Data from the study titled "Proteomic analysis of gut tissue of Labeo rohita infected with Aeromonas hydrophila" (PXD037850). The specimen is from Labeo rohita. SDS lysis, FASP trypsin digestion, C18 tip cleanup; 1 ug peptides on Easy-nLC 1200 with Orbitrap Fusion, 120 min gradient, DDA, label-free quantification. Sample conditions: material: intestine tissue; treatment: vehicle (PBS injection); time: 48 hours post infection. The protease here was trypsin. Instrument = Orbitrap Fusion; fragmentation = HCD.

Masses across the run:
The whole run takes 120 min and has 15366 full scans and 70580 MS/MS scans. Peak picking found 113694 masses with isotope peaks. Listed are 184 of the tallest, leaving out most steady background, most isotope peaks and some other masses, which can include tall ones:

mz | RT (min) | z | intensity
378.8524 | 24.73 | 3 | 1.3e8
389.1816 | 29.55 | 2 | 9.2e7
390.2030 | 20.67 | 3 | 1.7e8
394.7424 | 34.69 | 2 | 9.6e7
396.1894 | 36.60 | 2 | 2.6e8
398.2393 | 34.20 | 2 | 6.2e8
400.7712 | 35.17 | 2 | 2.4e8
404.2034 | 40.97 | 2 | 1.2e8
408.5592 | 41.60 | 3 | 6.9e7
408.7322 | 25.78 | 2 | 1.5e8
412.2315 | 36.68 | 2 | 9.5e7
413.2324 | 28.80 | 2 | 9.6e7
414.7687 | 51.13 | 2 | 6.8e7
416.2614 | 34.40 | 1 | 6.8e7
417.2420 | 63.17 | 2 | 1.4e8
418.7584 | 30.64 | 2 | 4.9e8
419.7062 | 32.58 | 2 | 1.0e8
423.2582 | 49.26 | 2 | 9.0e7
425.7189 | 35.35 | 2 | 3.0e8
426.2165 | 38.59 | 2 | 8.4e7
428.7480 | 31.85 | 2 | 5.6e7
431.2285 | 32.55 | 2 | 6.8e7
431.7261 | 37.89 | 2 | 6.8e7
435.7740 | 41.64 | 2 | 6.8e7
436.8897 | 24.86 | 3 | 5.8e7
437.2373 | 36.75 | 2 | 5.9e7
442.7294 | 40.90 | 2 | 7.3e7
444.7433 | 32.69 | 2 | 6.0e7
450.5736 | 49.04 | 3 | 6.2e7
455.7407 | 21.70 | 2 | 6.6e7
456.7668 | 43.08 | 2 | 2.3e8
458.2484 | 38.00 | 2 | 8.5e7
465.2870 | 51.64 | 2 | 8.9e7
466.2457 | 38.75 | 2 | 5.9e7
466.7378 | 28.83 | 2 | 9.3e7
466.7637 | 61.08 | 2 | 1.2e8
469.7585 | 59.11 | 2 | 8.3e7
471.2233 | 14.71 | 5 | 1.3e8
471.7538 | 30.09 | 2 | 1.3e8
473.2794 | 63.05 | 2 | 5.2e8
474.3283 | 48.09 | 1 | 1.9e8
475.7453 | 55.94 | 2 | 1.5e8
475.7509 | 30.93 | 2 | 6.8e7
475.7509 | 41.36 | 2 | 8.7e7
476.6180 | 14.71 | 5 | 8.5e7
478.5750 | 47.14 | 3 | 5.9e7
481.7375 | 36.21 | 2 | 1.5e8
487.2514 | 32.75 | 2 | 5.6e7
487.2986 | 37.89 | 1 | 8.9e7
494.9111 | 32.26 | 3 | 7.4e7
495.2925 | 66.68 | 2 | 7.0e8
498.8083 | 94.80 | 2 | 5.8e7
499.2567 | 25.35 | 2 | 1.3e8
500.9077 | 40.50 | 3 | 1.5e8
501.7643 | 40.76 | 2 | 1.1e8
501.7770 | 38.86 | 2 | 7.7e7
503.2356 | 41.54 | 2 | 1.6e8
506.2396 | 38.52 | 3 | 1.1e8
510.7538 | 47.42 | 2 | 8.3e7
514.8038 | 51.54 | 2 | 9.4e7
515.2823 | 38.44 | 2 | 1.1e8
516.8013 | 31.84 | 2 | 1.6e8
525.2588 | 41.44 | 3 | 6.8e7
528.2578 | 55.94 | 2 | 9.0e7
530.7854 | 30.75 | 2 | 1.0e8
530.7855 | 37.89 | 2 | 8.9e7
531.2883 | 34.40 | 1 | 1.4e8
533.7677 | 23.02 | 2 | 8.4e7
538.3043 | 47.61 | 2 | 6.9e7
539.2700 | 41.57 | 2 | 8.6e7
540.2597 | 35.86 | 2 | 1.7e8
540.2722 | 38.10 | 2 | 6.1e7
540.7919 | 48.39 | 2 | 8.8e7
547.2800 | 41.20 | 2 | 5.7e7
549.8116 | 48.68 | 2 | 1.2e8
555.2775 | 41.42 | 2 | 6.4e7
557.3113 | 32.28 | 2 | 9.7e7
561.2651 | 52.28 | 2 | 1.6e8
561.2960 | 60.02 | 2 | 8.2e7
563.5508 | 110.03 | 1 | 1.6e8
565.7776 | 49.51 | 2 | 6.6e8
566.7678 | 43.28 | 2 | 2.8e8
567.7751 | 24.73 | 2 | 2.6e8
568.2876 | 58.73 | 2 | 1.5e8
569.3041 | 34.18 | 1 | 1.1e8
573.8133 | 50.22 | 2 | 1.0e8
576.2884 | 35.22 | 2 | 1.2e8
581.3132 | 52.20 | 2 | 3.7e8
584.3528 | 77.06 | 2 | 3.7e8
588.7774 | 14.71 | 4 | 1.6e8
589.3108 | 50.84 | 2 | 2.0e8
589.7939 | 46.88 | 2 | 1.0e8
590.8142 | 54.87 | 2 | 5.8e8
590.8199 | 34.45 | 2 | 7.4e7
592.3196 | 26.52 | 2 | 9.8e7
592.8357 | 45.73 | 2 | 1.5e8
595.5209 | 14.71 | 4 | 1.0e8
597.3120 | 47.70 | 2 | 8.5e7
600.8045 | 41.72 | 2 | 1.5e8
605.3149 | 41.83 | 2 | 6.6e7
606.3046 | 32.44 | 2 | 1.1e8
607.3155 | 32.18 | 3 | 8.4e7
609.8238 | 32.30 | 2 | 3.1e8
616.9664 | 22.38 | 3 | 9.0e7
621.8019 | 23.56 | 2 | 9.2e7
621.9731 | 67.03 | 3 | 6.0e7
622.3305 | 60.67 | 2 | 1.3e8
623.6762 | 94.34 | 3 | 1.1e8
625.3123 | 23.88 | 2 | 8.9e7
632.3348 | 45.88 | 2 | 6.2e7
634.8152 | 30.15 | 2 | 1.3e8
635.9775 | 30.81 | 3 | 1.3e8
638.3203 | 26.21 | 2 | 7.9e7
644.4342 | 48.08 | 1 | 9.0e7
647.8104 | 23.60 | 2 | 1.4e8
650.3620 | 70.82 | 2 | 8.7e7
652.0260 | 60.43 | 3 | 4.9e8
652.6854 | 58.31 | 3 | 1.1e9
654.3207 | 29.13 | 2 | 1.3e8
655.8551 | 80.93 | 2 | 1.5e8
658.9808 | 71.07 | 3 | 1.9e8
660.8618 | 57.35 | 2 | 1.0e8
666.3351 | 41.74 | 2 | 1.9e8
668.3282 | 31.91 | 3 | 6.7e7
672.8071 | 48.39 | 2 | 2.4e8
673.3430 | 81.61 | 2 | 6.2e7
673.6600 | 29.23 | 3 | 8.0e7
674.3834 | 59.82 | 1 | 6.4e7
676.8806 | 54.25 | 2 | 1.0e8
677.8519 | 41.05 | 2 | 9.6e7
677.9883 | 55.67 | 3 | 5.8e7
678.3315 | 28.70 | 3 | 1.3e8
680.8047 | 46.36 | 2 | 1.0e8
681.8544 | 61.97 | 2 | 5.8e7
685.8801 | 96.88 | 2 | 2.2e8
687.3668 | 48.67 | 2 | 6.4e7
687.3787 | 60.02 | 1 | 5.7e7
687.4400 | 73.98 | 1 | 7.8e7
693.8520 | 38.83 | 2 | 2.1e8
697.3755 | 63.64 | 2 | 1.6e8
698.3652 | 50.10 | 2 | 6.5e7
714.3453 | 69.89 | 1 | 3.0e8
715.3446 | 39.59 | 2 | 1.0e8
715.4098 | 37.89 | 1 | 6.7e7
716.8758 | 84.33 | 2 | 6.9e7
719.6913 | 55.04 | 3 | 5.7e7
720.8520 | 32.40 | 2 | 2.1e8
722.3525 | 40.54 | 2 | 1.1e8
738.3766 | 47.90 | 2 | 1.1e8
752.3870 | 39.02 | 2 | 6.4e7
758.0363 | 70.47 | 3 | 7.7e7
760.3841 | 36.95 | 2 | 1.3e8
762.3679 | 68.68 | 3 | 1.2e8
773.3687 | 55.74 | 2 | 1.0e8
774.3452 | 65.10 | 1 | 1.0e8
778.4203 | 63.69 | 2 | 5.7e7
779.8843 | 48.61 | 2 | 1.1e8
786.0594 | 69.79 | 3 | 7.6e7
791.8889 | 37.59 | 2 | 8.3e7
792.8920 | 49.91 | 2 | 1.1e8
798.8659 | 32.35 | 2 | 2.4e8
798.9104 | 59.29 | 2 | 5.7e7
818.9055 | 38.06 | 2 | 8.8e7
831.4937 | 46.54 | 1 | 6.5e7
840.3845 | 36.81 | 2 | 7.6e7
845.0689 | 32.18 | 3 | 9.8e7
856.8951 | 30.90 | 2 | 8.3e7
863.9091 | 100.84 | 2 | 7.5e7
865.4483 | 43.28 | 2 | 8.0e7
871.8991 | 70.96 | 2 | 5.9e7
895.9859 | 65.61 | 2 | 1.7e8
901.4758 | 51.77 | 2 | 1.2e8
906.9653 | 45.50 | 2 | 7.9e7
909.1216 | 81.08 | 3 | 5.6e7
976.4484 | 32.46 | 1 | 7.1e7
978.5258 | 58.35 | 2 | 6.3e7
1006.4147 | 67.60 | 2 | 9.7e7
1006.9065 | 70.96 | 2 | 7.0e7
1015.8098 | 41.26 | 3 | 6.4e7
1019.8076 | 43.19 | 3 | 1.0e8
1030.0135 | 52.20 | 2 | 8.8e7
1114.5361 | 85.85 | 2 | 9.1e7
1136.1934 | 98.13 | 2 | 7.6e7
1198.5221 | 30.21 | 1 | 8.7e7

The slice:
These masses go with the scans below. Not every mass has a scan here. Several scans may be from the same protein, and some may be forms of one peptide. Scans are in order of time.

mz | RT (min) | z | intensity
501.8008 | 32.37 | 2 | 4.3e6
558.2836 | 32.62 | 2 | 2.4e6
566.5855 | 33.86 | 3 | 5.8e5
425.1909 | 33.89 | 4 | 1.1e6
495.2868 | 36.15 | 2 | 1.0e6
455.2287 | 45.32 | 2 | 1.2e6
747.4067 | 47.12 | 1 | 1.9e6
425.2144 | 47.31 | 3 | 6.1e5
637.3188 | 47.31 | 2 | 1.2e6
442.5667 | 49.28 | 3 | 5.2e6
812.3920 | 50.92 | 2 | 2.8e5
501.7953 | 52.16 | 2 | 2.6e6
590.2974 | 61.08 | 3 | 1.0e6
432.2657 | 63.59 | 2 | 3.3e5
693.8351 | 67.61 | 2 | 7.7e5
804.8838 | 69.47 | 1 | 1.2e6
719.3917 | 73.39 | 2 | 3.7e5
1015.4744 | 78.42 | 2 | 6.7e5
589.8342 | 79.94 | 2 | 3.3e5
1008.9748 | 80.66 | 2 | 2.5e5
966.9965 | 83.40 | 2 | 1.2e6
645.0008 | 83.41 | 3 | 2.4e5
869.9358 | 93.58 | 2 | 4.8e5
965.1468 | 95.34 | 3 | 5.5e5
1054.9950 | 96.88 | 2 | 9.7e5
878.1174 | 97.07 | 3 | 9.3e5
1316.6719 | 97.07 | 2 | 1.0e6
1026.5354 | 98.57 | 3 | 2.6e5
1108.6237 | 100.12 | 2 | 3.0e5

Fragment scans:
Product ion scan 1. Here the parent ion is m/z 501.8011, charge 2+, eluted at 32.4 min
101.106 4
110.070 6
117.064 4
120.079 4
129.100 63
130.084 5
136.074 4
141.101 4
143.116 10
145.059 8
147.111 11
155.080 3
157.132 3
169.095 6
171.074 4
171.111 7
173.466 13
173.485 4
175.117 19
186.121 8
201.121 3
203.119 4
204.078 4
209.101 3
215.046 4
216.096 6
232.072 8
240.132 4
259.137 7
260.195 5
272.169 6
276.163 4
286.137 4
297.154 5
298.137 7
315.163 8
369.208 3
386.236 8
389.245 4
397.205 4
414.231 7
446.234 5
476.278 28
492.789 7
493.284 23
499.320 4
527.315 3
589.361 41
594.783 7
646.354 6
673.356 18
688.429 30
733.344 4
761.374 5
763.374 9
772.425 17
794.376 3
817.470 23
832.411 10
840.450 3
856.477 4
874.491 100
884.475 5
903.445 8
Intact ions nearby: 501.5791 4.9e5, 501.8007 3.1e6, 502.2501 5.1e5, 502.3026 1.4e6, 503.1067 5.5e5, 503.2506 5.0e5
Interpretation: KGEVISITR
P(correct): 99%
Assigned peaks:
- 101.106: a1
- 169.095: b2-NH3
- 175.117: y1
- 186.121: b2
- 201.121: internal-IS
- 259.137: y2-NH3
- 276.163: y2
- 286.137: internal-GEV
- 297.154: b3-H2O
- 298.137: b3-NH3
- 315.163: b3
- 386.236: a4
- 389.245: y3
- 397.205: b4-NH3
- 414.231: b4
- 476.278: y4
- 492.789: prec-H2O²⁺
- 493.284: prec-NH3²⁺
- 499.320: a5
- 527.315: b5
- 589.361: y5
- 688.429: y6
- 817.470: y7
- 856.477: y8-H2O
- 874.491: y8

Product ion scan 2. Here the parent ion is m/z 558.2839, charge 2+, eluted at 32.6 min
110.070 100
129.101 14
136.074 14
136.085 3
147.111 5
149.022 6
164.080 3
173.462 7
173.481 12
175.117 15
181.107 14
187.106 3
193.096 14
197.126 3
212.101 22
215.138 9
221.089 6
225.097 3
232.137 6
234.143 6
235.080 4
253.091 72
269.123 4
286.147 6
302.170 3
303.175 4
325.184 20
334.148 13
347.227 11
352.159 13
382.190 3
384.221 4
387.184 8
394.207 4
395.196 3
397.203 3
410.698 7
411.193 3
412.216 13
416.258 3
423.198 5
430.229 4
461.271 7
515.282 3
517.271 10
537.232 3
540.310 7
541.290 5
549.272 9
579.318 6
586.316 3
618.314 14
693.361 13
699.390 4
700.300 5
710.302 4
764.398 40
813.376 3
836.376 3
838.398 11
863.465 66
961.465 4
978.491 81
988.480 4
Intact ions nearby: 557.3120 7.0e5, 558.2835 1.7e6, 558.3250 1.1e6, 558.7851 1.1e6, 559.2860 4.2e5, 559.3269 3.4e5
Interpretation: HDVANYIQR
P(correct): 99%
Assigned peaks:
- 110.070: Imm-H
- 136.074: Imm-Y
- 175.117: y1
- 212.101: b4²⁺
- 225.097: a2
- 235.080: b2-H2O
- 253.091: b2
- 269.123: b5²⁺
- 286.147: y2-NH3
- 303.175: y2
- 334.148: b3-H2O
- 352.159: b3
- 416.258: y3
- 423.198: b4
- 537.232: b5
- 549.272: prec-H2O²⁺
- 579.318: y4
- 693.361: y5
- 700.300: b6
- 764.398: y6
- 813.376: b7
- 863.465: y7
- 961.465: y8-NH3
- 978.491: y8

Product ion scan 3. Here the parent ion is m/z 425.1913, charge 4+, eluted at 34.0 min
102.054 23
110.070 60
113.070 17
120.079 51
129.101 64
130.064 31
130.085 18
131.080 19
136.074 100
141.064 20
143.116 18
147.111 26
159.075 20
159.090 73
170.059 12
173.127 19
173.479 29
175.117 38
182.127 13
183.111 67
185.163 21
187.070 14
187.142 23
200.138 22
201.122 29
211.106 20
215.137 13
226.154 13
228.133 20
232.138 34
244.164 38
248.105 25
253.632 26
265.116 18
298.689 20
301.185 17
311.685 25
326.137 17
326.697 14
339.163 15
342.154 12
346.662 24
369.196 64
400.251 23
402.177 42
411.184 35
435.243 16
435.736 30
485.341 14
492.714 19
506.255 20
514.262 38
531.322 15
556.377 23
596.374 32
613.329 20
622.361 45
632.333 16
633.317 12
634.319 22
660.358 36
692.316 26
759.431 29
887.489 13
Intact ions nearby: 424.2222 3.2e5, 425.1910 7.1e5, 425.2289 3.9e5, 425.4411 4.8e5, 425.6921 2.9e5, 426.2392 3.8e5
Interpretation: QVDANWYEGEHHGR
P(correct): 99%
Assigned peaks:
- 102.054: Imm-E
- 110.070: Imm-H
- 136.074: Imm-Y
- 159.090: Imm-W
- 175.117: y1
- 200.138: a2
- 211.106: b2-NH3
- 228.133: b2
- 232.138: y2
- 253.632: y4²⁺
- 346.662: y6²⁺
- 369.196: y3
- 402.177: y7-H2O²⁺
- 411.184: y7²⁺
- 492.714: y8²⁺
- 506.255: y4
- 692.316: y6

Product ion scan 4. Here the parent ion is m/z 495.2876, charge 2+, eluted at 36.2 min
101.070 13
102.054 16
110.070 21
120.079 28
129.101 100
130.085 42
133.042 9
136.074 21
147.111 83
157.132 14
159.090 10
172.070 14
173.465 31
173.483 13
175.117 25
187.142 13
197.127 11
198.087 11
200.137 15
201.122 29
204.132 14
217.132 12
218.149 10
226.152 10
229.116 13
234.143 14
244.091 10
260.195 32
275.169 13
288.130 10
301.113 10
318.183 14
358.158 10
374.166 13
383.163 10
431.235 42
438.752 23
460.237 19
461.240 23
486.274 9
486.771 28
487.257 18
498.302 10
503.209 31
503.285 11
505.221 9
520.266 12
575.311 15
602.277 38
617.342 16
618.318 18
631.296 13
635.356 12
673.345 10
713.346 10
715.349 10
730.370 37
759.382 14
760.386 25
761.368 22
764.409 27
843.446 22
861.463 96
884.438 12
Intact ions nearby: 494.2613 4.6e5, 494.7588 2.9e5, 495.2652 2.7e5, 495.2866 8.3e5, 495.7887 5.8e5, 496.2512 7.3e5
Interpretation: KPFEEVIK
P(correct): 99%
Assigned peaks:
- 102.054: Imm-E
- 120.079: Imm-F
- 129.101: y1-H2O
- 130.085: y1-NH3
- 147.111: y1
- 226.152: b2
- 260.195: y2
- 358.158: internal-EEV
- 374.166: internal-PFE
- 431.235: y7²⁺
- 486.274: prec-H2O²⁺
- 486.771: prec-NH3²⁺
- 503.209: internal-PFEE
- 505.221: internal-FEEV
- 602.277: internal-PFEEV
- 617.342: y5
- 631.296: b5
- 713.346: b6-NH3
- 730.370: b6
- 764.409: y6
- 843.446: b7
- 861.463: y7

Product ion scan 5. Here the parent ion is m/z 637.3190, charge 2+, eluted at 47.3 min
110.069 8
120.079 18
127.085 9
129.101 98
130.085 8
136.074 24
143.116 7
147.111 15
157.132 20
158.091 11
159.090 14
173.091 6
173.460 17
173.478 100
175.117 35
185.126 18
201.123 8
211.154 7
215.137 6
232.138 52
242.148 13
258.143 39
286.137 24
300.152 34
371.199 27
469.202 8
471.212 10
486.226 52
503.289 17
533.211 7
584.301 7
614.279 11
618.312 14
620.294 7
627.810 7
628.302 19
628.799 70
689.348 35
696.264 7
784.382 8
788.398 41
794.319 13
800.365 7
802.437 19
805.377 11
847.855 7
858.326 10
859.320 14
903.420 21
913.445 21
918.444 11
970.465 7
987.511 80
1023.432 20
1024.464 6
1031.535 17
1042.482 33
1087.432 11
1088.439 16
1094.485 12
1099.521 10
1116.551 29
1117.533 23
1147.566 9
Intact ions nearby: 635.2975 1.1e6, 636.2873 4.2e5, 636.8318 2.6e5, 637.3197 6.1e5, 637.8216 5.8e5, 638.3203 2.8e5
Interpretation: RVDDQWLEGR
P(correct): 99%
Assigned peaks:
- 158.091: y1-NH3
- 159.090: Imm-W
- 175.117: y1
- 232.138: y2
- 300.152: internal-LEG
- 371.199: b3
- 469.202: b4-NH3
- 486.226: b4
- 614.279: b5
- 628.302: prec-H2O²⁺
- 628.799: prec-NH3²⁺
- 788.398: y6
- 800.365: b6
- 903.420: y7
- 913.445: b7
- 1024.464: b8-H2O
- 1042.482: b8
- 1099.521: b9

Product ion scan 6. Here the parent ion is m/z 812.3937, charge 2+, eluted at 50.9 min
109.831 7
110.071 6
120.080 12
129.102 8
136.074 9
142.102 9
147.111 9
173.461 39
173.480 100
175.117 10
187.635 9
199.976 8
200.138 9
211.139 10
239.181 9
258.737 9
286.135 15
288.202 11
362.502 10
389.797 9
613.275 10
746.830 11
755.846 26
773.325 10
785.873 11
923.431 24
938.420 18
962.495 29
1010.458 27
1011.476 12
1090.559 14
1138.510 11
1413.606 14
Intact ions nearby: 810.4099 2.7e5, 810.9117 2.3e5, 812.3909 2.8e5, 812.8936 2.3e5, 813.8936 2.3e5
Interpretation: IPSTSQSPVNMGYSR
P(correct): 90%
Assigned peaks:
- 136.074: Imm-Y
- 175.117: y1
- 211.139: b2
- 286.135: internal-PST
- 613.275: y5
- 746.830: y14-H2O²⁺
- 755.846: y14²⁺
- 923.431: y8
- 1010.458: y9
- 1138.510: y10
- 1413.606: y13

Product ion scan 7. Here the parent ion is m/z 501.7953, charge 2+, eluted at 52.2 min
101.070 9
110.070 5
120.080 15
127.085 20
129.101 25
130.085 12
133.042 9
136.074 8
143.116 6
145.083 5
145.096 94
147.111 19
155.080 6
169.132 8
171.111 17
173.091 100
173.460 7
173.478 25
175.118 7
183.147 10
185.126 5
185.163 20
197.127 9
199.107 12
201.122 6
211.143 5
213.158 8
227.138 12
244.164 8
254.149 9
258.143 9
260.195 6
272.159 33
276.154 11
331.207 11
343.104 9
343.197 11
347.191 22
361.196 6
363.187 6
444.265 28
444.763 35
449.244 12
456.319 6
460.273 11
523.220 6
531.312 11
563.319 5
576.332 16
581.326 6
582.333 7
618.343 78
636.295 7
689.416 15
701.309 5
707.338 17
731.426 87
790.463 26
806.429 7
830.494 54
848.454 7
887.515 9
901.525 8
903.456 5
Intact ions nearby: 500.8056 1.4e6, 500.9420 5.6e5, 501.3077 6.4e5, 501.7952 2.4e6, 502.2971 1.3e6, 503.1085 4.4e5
Interpretation: TAVLSALAEK
P(correct): 99%
Assigned peaks:
- 129.101: y1-H2O
- 130.085: y1-NH3
- 143.116: internal-AV-CO
- 145.096: a2
- 147.111: y1
- 155.080: b2-H2O
- 171.111: internal-AV
- 173.091: b2
- 185.126: internal-AL
- 185.163: internal-VL-CO
- 201.122: internal-LS
- 213.158: internal-VL
- 244.164: a3
- 254.149: b3-H2O
- 258.143: y2-H2O
- 272.159: b3
- 276.154: y2
- 343.197: internal-SALA
- 347.191: y3
- 460.273: y4
- 531.312: y5
- 618.343: y6
- 731.426: y7
- 830.494: y8
- 901.525: y9
Further peaks fit a co-eluting peptide: IPTISTQLK (2+), giving b2 211.143, y2 260.195, y5 576.332, y6 689.416, y7 790.463, y8 887.515

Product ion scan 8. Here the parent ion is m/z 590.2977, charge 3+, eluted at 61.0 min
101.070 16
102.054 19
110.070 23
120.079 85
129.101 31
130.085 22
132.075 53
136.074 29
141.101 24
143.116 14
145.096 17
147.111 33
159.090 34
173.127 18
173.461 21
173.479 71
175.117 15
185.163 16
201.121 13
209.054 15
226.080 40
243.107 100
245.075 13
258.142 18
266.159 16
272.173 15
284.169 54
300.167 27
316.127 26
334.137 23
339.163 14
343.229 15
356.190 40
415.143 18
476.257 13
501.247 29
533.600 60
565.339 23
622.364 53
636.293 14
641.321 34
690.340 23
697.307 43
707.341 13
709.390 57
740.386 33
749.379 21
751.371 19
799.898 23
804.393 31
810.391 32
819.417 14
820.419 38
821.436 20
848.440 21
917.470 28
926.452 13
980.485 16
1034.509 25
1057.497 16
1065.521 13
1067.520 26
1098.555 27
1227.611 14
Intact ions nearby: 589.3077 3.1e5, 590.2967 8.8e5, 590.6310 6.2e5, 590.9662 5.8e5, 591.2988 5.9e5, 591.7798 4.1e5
Interpretation: NQLWEFNQSGPAIHK
P(correct): 99%
Assigned peaks:
- 101.070: Imm-Q
- 102.054: Imm-E
- 110.070: Imm-H
- 120.079: Imm-F
- 129.101: y1-H2O
- 130.085: y1-NH3
- 147.111: y1
- 159.090: Imm-W
- 226.080: b2-NH3
- 243.107: b2
- 266.159: y2-H2O
- 284.169: y2
- 339.163: b3-NH3
- 356.190: b3
- 476.257: y9²⁺
- 565.339: y5
- 622.364: y6
- 707.341: y12²⁺
- 709.390: y7
- 819.417: y14-NH3²⁺
- 820.419: y8-NH3
- 1098.555: y10
- 1227.611: y11

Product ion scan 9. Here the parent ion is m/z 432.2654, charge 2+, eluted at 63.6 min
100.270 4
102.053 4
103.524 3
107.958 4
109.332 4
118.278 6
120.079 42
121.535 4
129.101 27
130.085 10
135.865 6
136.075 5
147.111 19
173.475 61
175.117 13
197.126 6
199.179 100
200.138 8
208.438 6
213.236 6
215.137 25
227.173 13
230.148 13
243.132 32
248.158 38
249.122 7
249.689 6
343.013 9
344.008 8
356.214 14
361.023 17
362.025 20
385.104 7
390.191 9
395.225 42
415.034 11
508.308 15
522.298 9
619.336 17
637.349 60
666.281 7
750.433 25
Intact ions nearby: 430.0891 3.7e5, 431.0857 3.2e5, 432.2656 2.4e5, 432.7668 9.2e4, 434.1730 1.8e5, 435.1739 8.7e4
Interpretation: LIEIFTK
P(correct): 99%
Assigned peaks:
- 102.053: Imm-E
- 120.079: Imm-F
- 129.101: y1-H2O
- 130.085: y1-NH3
- 147.111: y1
- 199.179: a2
- 215.137: internal-IE-CO
- 227.173: b2
- 230.148: y2-H2O
- 243.132: internal-IE
- 248.158: y2
- 249.122: internal-FT
- 356.214: b3
- 395.225: y3
- 508.308: y4
- 619.336: y5-H2O
- 637.349: y5
- 750.433: y6

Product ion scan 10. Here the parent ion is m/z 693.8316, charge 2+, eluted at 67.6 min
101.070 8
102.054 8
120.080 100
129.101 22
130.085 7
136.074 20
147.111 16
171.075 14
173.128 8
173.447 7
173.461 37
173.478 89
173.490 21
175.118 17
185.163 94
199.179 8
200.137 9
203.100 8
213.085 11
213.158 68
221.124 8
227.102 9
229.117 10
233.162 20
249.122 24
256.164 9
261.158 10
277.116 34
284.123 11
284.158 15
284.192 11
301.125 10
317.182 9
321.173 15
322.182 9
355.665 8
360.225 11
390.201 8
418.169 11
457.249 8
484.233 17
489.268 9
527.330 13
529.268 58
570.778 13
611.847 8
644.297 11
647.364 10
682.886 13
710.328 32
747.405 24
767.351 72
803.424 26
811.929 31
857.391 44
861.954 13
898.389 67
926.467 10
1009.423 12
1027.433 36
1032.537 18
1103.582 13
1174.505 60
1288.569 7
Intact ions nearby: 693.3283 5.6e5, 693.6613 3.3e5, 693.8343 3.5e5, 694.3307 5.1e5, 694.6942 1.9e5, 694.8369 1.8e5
Interpretation: VLFEMGPEYSSK
P(correct): 99%
Assigned peaks:
- 102.054: Imm-E
- 120.080: Imm-F
- 129.101: y1-H2O
- 130.085: y1-NH3
- 136.074: Imm-Y
- 147.111: y1
- 185.163: a2
- 213.158: b2
- 227.102: internal-PE
- 233.162: internal-LF-CO
- 249.122: internal-FE-CO
- 261.158: internal-LF
- 277.116: internal-FE
- 284.123: internal-GPE
- 321.173: y3
- 355.665: y6²⁺
- 360.225: b3
- 390.201: internal-LFE
- 484.233: y4
- 489.268: b4
- 644.297: y11²⁺
- 710.328: y6
- 767.351: y7
- 898.389: y8
- 1009.423: y9-H2O
- 1027.433: y9
- 1174.505: y10

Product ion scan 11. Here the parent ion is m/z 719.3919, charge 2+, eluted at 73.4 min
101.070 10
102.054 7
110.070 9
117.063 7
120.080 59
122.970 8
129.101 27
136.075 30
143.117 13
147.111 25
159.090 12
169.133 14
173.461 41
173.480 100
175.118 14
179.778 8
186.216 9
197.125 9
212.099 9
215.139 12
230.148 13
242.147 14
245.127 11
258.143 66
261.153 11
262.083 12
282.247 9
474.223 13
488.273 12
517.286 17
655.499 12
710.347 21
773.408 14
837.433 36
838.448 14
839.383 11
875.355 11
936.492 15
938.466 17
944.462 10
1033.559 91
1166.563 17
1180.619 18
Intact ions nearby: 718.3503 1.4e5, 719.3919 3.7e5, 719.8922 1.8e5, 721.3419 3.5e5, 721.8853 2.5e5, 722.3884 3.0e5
Interpretation: SGIFPVSYVQVNK
P(correct): 85%
Assigned peaks:
- 101.070: Imm-Q
- 117.063: a2
- 120.080: Imm-F
- 129.101: y1-H2O
- 136.075: Imm-Y
- 147.111: y1
- 169.133: internal-PV-CO
- 197.125: internal-PV
- 230.148: a3
- 245.127: internal-FP
- 258.143: b3
- 261.153: y2
- 488.273: y4
- 517.286: y9²⁺
- 837.433: y7
- 1033.559: y9
- 1180.619: y10

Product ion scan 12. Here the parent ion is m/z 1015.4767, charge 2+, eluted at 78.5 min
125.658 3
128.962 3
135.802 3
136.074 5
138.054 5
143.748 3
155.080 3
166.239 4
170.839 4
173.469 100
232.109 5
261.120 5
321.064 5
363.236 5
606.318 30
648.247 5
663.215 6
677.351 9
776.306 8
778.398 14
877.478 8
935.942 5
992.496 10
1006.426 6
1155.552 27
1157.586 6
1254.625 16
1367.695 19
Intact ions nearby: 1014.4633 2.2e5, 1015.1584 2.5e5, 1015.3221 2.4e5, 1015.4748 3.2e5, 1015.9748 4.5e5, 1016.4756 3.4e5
Interpretation: GADC(cam)C(cam)VLVYDVTAPNTFK
P(correct): 90%
Assigned peaks:
- 136.074: Imm-Y
- 321.064: internal-C(cam)C(cam)
- 606.318: y5
- 663.215: b6
- 677.351: y6
- 776.306: b7
- 778.398: y7
- 877.478: y8
- 992.496: y9
- 1155.552: y10
- 1254.625: y11
- 1367.695: y12

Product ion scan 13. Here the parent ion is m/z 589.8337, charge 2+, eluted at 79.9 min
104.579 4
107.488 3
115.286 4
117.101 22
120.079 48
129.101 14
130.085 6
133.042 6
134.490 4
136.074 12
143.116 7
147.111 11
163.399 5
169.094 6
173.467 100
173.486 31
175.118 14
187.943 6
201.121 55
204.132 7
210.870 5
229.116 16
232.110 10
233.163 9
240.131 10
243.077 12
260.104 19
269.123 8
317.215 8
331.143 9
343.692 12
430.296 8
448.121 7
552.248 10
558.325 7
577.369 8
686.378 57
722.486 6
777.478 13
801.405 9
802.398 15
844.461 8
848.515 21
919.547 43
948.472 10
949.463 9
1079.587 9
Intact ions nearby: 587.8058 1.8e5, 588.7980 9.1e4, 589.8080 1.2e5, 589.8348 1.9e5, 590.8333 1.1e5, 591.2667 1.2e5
Interpretation: VC(cam)AASLFLLGK
P(correct): 99%
Assigned peaks:
- 120.079: Imm-F
- 129.101: y1-H2O
- 130.085: y1-NH3
- 133.042: Imm-C(cam)
- 147.111: y1
- 204.132: y2
- 232.110: a2
- 260.104: b2
- 317.215: y3
- 331.143: b3
- 430.296: y4
- 577.369: y5
- 777.478: y7
- 848.515: y8
- 919.547: y9
- 1079.587: y10

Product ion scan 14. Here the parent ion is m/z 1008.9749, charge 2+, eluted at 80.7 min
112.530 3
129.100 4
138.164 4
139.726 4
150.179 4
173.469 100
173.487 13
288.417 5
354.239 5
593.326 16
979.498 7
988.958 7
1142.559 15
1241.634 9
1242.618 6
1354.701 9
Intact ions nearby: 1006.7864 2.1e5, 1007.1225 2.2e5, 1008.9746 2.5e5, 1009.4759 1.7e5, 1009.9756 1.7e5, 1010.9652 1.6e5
Interpretation: GADC(cam)C(cam)VLVYDVTAPTTFK
P(correct): 90%
Assigned peaks:
- 129.100: y1-H2O
- 593.326: y5
- 979.498: y9
- 1142.559: y10
- 1241.634: y11
- 1354.701: y12

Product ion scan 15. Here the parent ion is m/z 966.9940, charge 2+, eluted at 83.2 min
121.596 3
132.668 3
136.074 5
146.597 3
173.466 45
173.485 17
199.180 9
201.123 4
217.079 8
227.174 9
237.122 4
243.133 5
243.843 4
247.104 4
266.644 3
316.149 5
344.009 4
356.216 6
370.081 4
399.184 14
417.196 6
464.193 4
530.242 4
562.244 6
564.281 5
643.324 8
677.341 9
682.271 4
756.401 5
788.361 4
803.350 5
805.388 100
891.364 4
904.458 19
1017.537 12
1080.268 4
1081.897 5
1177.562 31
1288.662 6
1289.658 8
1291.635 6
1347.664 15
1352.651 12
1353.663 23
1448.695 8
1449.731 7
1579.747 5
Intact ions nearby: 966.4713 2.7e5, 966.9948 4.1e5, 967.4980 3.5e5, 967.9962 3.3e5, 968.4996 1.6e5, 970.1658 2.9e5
Interpretation: LLEETGIC(cam)LVPGSGFGQR
P(correct): 99%
Assigned peaks:
- 199.180: a2
- 227.174: b2
- 243.133: internal-LE
- 356.216: b3
- 564.281: y5
- 643.324: b6
- 756.401: b7
- 788.361: y8-NH3
- 805.388: y8
- 904.458: y9
- 1017.537: y10
- 1177.562: y11
- 1347.664: y13
- 1448.695: y14

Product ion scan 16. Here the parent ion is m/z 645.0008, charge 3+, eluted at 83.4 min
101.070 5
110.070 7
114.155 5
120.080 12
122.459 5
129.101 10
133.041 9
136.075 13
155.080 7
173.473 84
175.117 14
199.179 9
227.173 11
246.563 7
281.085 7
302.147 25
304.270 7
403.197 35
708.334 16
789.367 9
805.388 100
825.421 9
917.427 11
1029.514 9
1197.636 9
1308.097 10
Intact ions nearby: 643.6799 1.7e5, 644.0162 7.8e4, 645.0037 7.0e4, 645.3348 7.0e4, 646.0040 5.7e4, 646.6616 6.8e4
Interpretation: LLEETGIC(cam)LVPGSGFGQR
P(correct): 90%
Assigned peaks:
- 101.070: Imm-Q
- 120.080: Imm-F
- 133.041: Imm-C(cam)
- 155.080: internal-PG
- 175.117: y1
- 199.179: a2
- 227.173: b2
- 403.197: y8²⁺
- 708.334: y7
- 805.388: y8
- 1029.514: b9

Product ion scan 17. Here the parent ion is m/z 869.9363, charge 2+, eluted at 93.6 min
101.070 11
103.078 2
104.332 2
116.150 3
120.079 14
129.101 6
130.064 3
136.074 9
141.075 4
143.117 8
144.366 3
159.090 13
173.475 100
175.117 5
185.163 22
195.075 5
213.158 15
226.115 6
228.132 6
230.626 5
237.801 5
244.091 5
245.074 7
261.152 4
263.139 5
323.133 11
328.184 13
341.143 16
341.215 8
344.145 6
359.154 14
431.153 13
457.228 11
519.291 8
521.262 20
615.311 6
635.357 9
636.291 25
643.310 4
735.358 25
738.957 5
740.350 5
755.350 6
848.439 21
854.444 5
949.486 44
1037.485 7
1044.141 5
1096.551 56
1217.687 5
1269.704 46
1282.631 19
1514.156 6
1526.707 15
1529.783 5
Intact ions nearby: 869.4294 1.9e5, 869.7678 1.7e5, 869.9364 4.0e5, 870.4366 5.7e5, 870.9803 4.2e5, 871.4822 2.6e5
Interpretation: IVDEWFTLVDTSTGR
P(correct): 99%
Assigned peaks:
- 120.079: Imm-F
- 159.090: Imm-W
- 175.117: y1
- 185.163: a2
- 213.158: b2
- 245.074: internal-DE
- 328.184: b3
- 344.145: internal-VDE
- 431.153: internal-DEW
- 457.228: b4
- 521.262: y5
- 615.311: a5
- 636.291: y6
- 643.310: b5
- 735.358: y7
- 848.439: y8
- 949.486: y9
- 1096.551: y10
- 1282.631: y11
- 1526.707: y13

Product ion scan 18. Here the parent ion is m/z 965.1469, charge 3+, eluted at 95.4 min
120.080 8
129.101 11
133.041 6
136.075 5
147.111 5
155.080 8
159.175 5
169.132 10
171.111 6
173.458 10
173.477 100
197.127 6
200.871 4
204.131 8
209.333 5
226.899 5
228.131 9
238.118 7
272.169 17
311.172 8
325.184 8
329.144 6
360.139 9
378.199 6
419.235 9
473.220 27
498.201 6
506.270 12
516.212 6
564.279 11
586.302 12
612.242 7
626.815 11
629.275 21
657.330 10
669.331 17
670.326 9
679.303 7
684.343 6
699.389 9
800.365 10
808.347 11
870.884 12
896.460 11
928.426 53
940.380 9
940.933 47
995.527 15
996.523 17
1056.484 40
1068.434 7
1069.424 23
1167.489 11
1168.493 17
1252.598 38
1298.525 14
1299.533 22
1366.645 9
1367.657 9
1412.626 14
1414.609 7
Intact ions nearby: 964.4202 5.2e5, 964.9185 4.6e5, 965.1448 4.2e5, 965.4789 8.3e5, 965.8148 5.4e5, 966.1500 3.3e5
Interpretation: LTEEILNTVPGISC(cam)NPVQGAMYSFPR
P(correct): 99%
Assigned peaks:
- 120.080: Imm-F
- 133.041: Imm-C(cam)
- 136.075: Imm-Y
- 155.080: internal-PG
- 171.111: internal-GI
- 197.127: b2-H2O
- 228.131: internal-LN
- 272.169: y2
- 325.184: internal-PVQ
- 360.139: internal-TEE
- 419.235: y3
- 473.220: b4
- 506.270: y4
- 586.302: b5
- 626.815: y11²⁺
- 669.331: y5
- 699.389: b6
- 800.365: y6
- 896.460: b8-H2O
- 928.426: y8
- 940.933: y17²⁺
- 995.527: b9-H2O
- 996.523: b9-NH3
- 1056.484: y9
- 1252.598: y11
- 1366.645: y12
- 1367.657: y12 iso1
Further peaks fit a co-eluting peptide: MGPTELMVEMEDWSGSK (2+), giving y1 147.111, b5 516.212, y6 679.303, y10 1167.489, y11 1298.525

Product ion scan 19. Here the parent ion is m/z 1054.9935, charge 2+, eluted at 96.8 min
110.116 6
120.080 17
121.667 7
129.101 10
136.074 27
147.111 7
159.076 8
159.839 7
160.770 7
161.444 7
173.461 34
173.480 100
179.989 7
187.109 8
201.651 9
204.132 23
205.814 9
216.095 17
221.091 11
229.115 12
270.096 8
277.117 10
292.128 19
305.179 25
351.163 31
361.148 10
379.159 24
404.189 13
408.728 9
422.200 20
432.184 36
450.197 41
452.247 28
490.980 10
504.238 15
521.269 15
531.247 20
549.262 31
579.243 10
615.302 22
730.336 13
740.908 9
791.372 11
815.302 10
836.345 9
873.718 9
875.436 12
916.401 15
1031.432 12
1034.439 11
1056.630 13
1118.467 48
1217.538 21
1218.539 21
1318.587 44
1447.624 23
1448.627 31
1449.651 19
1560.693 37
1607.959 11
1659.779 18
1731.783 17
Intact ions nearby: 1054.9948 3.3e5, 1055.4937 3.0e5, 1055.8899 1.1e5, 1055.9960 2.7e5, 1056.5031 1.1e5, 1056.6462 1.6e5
Interpretation: SAGYAVLETVSDWDYFTGK
P(correct): 99%
Assigned peaks:
- 120.080: Imm-F
- 129.101: y1-H2O
- 136.074: Imm-Y
- 147.111: y1
- 159.076: b2
- 187.109: y2-NH3
- 204.132: y2
- 216.095: b3
- 221.091: internal-GY
- 292.128: internal-AGY
- 305.179: y3
- 351.163: a4
- 361.148: b4-H2O
- 379.159: b4
- 422.200: a5
- 432.184: b5-H2O
- 450.197: b5
- 452.247: y4
- 521.269: a6
- 531.247: b6-H2O
- 549.262: b6
- 615.302: y5
- 730.336: y6
- 916.401: y7
- 1031.432: y8
- 1118.467: y9
- 1217.538: y10
- 1218.539: y10 iso1
- 1318.587: y11
- 1447.624: y12
- 1448.627: y12 iso1
- 1560.693: y13
- 1659.779: y14

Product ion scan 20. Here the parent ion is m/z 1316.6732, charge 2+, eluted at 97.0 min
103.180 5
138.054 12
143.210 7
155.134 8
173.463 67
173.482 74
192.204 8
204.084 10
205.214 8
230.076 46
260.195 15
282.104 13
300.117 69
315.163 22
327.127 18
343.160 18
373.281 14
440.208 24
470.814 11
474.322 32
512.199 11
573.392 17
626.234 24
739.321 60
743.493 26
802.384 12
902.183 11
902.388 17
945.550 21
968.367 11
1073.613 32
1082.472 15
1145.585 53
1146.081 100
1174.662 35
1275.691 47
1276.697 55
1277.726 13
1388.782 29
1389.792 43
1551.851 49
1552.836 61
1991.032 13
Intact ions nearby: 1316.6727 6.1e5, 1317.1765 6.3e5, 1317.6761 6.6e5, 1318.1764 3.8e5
Interpretation: DGGIPSDPDNIYLTTGASDGIVTILK
P(correct): 99%
Assigned peaks:
- 230.076: b3
- 260.195: y2
- 282.104: internal-PSD-H2O
- 300.117: internal-PSD
- 315.163: a4
- 327.127: internal-PDN
- 343.160: b4
- 373.281: y3
- 440.208: b5
- 474.322: y4
- 573.392: y5
- 626.234: internal-PSDPDN
- 739.321: b8
- 743.493: y7
- 945.550: y9
- 1073.613: y11
- 1145.585: y22²⁺
- 1146.081: y22²⁺ iso1
- 1174.662: y12
- 1275.691: y13
- 1276.697: y13 iso1
- 1388.782: y14
- 1389.792: y14 iso1
- 1551.851: y15
- 1991.032: y19

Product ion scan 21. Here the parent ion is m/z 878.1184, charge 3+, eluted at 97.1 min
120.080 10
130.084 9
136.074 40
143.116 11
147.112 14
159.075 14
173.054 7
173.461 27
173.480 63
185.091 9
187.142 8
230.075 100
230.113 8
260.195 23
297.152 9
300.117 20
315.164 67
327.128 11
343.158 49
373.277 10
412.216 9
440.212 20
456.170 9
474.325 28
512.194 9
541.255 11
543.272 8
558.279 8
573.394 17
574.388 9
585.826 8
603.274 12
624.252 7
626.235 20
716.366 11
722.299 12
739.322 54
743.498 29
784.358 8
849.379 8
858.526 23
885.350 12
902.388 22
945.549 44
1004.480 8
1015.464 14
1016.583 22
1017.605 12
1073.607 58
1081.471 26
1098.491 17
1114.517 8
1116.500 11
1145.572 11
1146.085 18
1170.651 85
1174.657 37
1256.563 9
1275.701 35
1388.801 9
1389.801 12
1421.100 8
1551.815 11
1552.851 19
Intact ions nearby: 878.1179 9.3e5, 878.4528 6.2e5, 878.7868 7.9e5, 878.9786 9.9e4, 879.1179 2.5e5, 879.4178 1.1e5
The same neutral mass as scan 20, in a different charge state and at about the same time. Shared peaks include scan 20's y5, y7, y9, y11, y12, y13, y14 and y22²⁺.
Interpretation: DGGIPSDPDNIYLTTGASDGIVTILK
P(correct): 99%
Assigned peaks:
- 130.084: y1-NH3
- 136.074: Imm-Y
- 147.112: y1
- 159.075: internal-TG
- 173.054: b2
- 185.091: internal-PS
- 187.142: y3²⁺
- 230.075: b3
- 230.113: internal-TGA
- 260.195: y2
- 300.117: internal-PSD
- 315.164: a4
- 327.128: internal-PDN
- 343.158: b4
- 373.277: y3
- 412.216: a5
- 440.212: b5
- 474.325: y4
- 512.194: internal-PSDPD
- 573.394: y5
- 603.274: internal-PDNIY
- 624.252: b7-H2O
- 626.235: internal-PSDPDN
- 739.322: b8
- 743.498: y7
- 858.526: y8
- 945.549: y9
- 1016.583: y10
- 1073.607: y11
- 1081.471: b11
- 1145.572: y22²⁺
- 1174.657: y12
- 1275.701: y13
- 1388.801: y14
- 1389.801: y14 iso1

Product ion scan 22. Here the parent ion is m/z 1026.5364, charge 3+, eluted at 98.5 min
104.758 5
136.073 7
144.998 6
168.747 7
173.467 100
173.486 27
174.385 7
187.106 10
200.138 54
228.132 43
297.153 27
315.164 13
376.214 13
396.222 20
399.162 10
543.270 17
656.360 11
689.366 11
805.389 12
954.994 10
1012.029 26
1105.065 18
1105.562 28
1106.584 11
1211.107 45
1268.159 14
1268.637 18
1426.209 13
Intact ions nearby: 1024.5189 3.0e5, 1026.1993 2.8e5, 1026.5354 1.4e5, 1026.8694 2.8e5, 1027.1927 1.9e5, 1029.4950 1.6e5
Interpretation: NISVELPDWPISDDTVLHLATAEALATGK isolated at M+1
P(correct): 90%
Assigned peaks:
- 187.106: y2-NH3
- 200.138: a2
- 228.132: b2
- 297.153: b3-H2O
- 315.164: b3
- 376.214: y4
- 396.222: b4-H2O
- 399.162: internal-PDW
- 543.270: b5
- 656.360: b6
- 689.366: y7
- 954.994: y19-NH3²⁺
- 1012.029: y20²⁺
- 1105.065: y21²⁺
- 1105.562: y21²⁺ iso1
- 1211.107: y23²⁺

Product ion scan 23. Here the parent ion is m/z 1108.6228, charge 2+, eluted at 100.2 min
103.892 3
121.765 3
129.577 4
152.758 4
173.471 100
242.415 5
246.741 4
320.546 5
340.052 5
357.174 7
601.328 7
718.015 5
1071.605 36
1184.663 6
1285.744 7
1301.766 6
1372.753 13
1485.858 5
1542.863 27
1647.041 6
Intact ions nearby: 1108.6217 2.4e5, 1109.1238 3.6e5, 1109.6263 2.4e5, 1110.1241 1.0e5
Interpretation: WTTTAIGLSTIPFIITPIDR
P(correct): 90%
Assigned peaks:
- 601.328: y5
- 1071.605: y9
- 1285.744: y11
- 1372.753: y12
- 1485.858: y13
- 1542.863: y14

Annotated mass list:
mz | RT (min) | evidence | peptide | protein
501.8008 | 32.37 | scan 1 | KGEVISITR | Vinexin-like isoform X1 (A0A498MGG0)
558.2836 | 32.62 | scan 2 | HDVANYIQR | alanine transaminase (A0A498NUV8)
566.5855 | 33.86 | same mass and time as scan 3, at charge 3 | QVDANWYEGEHHGR | Vinexin-like isoform X1 (A0A498MGG0)
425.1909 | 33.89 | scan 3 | QVDANWYEGEHHGR | Vinexin-like isoform X1 (A0A498MGG0)
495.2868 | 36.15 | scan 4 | KPFEEVIK | alanine transaminase (A0A498NUV8)
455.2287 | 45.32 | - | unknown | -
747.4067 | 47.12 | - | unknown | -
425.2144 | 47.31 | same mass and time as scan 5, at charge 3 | RVDDQWLEGR | Vinexin-like isoform X1 (A0A498MGG0)
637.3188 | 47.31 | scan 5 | RVDDQWLEGR | Vinexin-like isoform X1 (A0A498MGG0)
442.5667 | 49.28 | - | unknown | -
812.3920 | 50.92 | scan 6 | IPSTSQSPVNMGYSR | Vinexin-like isoform X1 (A0A498MGG0)
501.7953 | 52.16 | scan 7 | TAVLSALAEK | alanine transaminase (A0A498NUV8)
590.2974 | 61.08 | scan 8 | NQLWEFNQSGPAIHK | [Protein ADP-ribosylarginine] hydrolase (A0ABQ8M6U0)
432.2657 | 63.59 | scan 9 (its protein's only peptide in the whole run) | LIEIFTK | 45 kDa calcium-binding protein (A0A498MXY2) (rests on one peptide)
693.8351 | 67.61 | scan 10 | VLFEMGPEYSSK | alanine transaminase (A0A498NUV8)
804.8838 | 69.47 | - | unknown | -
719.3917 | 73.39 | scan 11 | SGIFPVSYVQVNK | Vinexin-like isoform X1 (A0A498MGG0)
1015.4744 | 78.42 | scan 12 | GADC(cam)C(cam)VLVYDVTAPNTFK | Ras-related protein rab7 (A0ABQ8M9J9)
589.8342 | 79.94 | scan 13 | VC(cam)AASLFLLGK | Mitochondrial fission process protein 1 (A0ABQ8MMX6)
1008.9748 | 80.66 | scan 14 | GADC(cam)C(cam)VLVYDVTAPTTFK | a variant or close relative of Ras-related protein rab7 (A0ABQ8M9J9)
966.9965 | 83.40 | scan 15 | LLEETGIC(cam)LVPGSGFGQR | alanine transaminase (A0A498NUV8)
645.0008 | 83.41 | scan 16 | LLEETGIC(cam)LVPGSGFGQR | alanine transaminase (A0A498NUV8)
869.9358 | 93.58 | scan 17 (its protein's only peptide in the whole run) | IVDEWFTLVDTSTGR | Extended synaptotagmin-1-like protein (A0A498P1N8) (rests on one peptide)
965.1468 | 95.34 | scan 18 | LTEEILNTVPGISC(cam)NPVQGAMYSFPR | alanine transaminase (A0A498NUV8)
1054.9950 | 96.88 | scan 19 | SAGYAVLETVSDWDYFTGK | [Protein ADP-ribosylarginine] hydrolase (A0ABQ8M6U0)
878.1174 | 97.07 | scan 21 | DGGIPSDPDNIYLTTGASDGIVTILK | alanine transaminase (A0A498NUV8)
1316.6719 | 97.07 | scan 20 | DGGIPSDPDNIYLTTGASDGIVTILK | alanine transaminase (A0A498NUV8)
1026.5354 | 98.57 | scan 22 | NISVELPDWPISDDTVLHLATAEALATGK isolated at M+1 | [Protein ADP-ribosylarginine] hydrolase (A0ABQ8M6U0)
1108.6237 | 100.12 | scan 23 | WTTTAIGLSTIPFIITPIDR | Mitochondrial fission process protein 1 (A0ABQ8MMX6)

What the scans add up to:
- Scans 1, 3, 5, 6 and 11: 5 peptides of Vinexin-like isoform X1 (ROHU_025219, A0A498MGG0). These scans cover residues 345-358, 410-428, 435-447 and 590-604 of its 661 residues.
- Scans 2, 4, 7, 10, 15, 16, 18, 20 and 21: 7 peptides of alanine transaminase (ROHU_014324, A0A498NUV8). These scans cover residues 51-58, 127-135, 137-162, 285-296, 373-382, 385-410 and 436-453 of its 461 residues.
- Scans 8, 19 and 22: 3 peptides of [Protein ADP-ribosylarginine] hydrolase (H4Q32_016711, A0ABQ8M6U0). These scans cover residues 14-28, 38-66 and 192-210 of its 333 residues.
- Scans 12 and 14: 2 peptides of Ras-related protein rab7 (H4Q32_022036, A0ABQ8M9J9) or of its close relatives.
- Scans 13 and 23: 2 peptides of Mitochondrial fission process protein 1 (H4Q32_002320, A0ABQ8MMX6). These scans cover residues 104-114 and 125-144 of its 165 residues.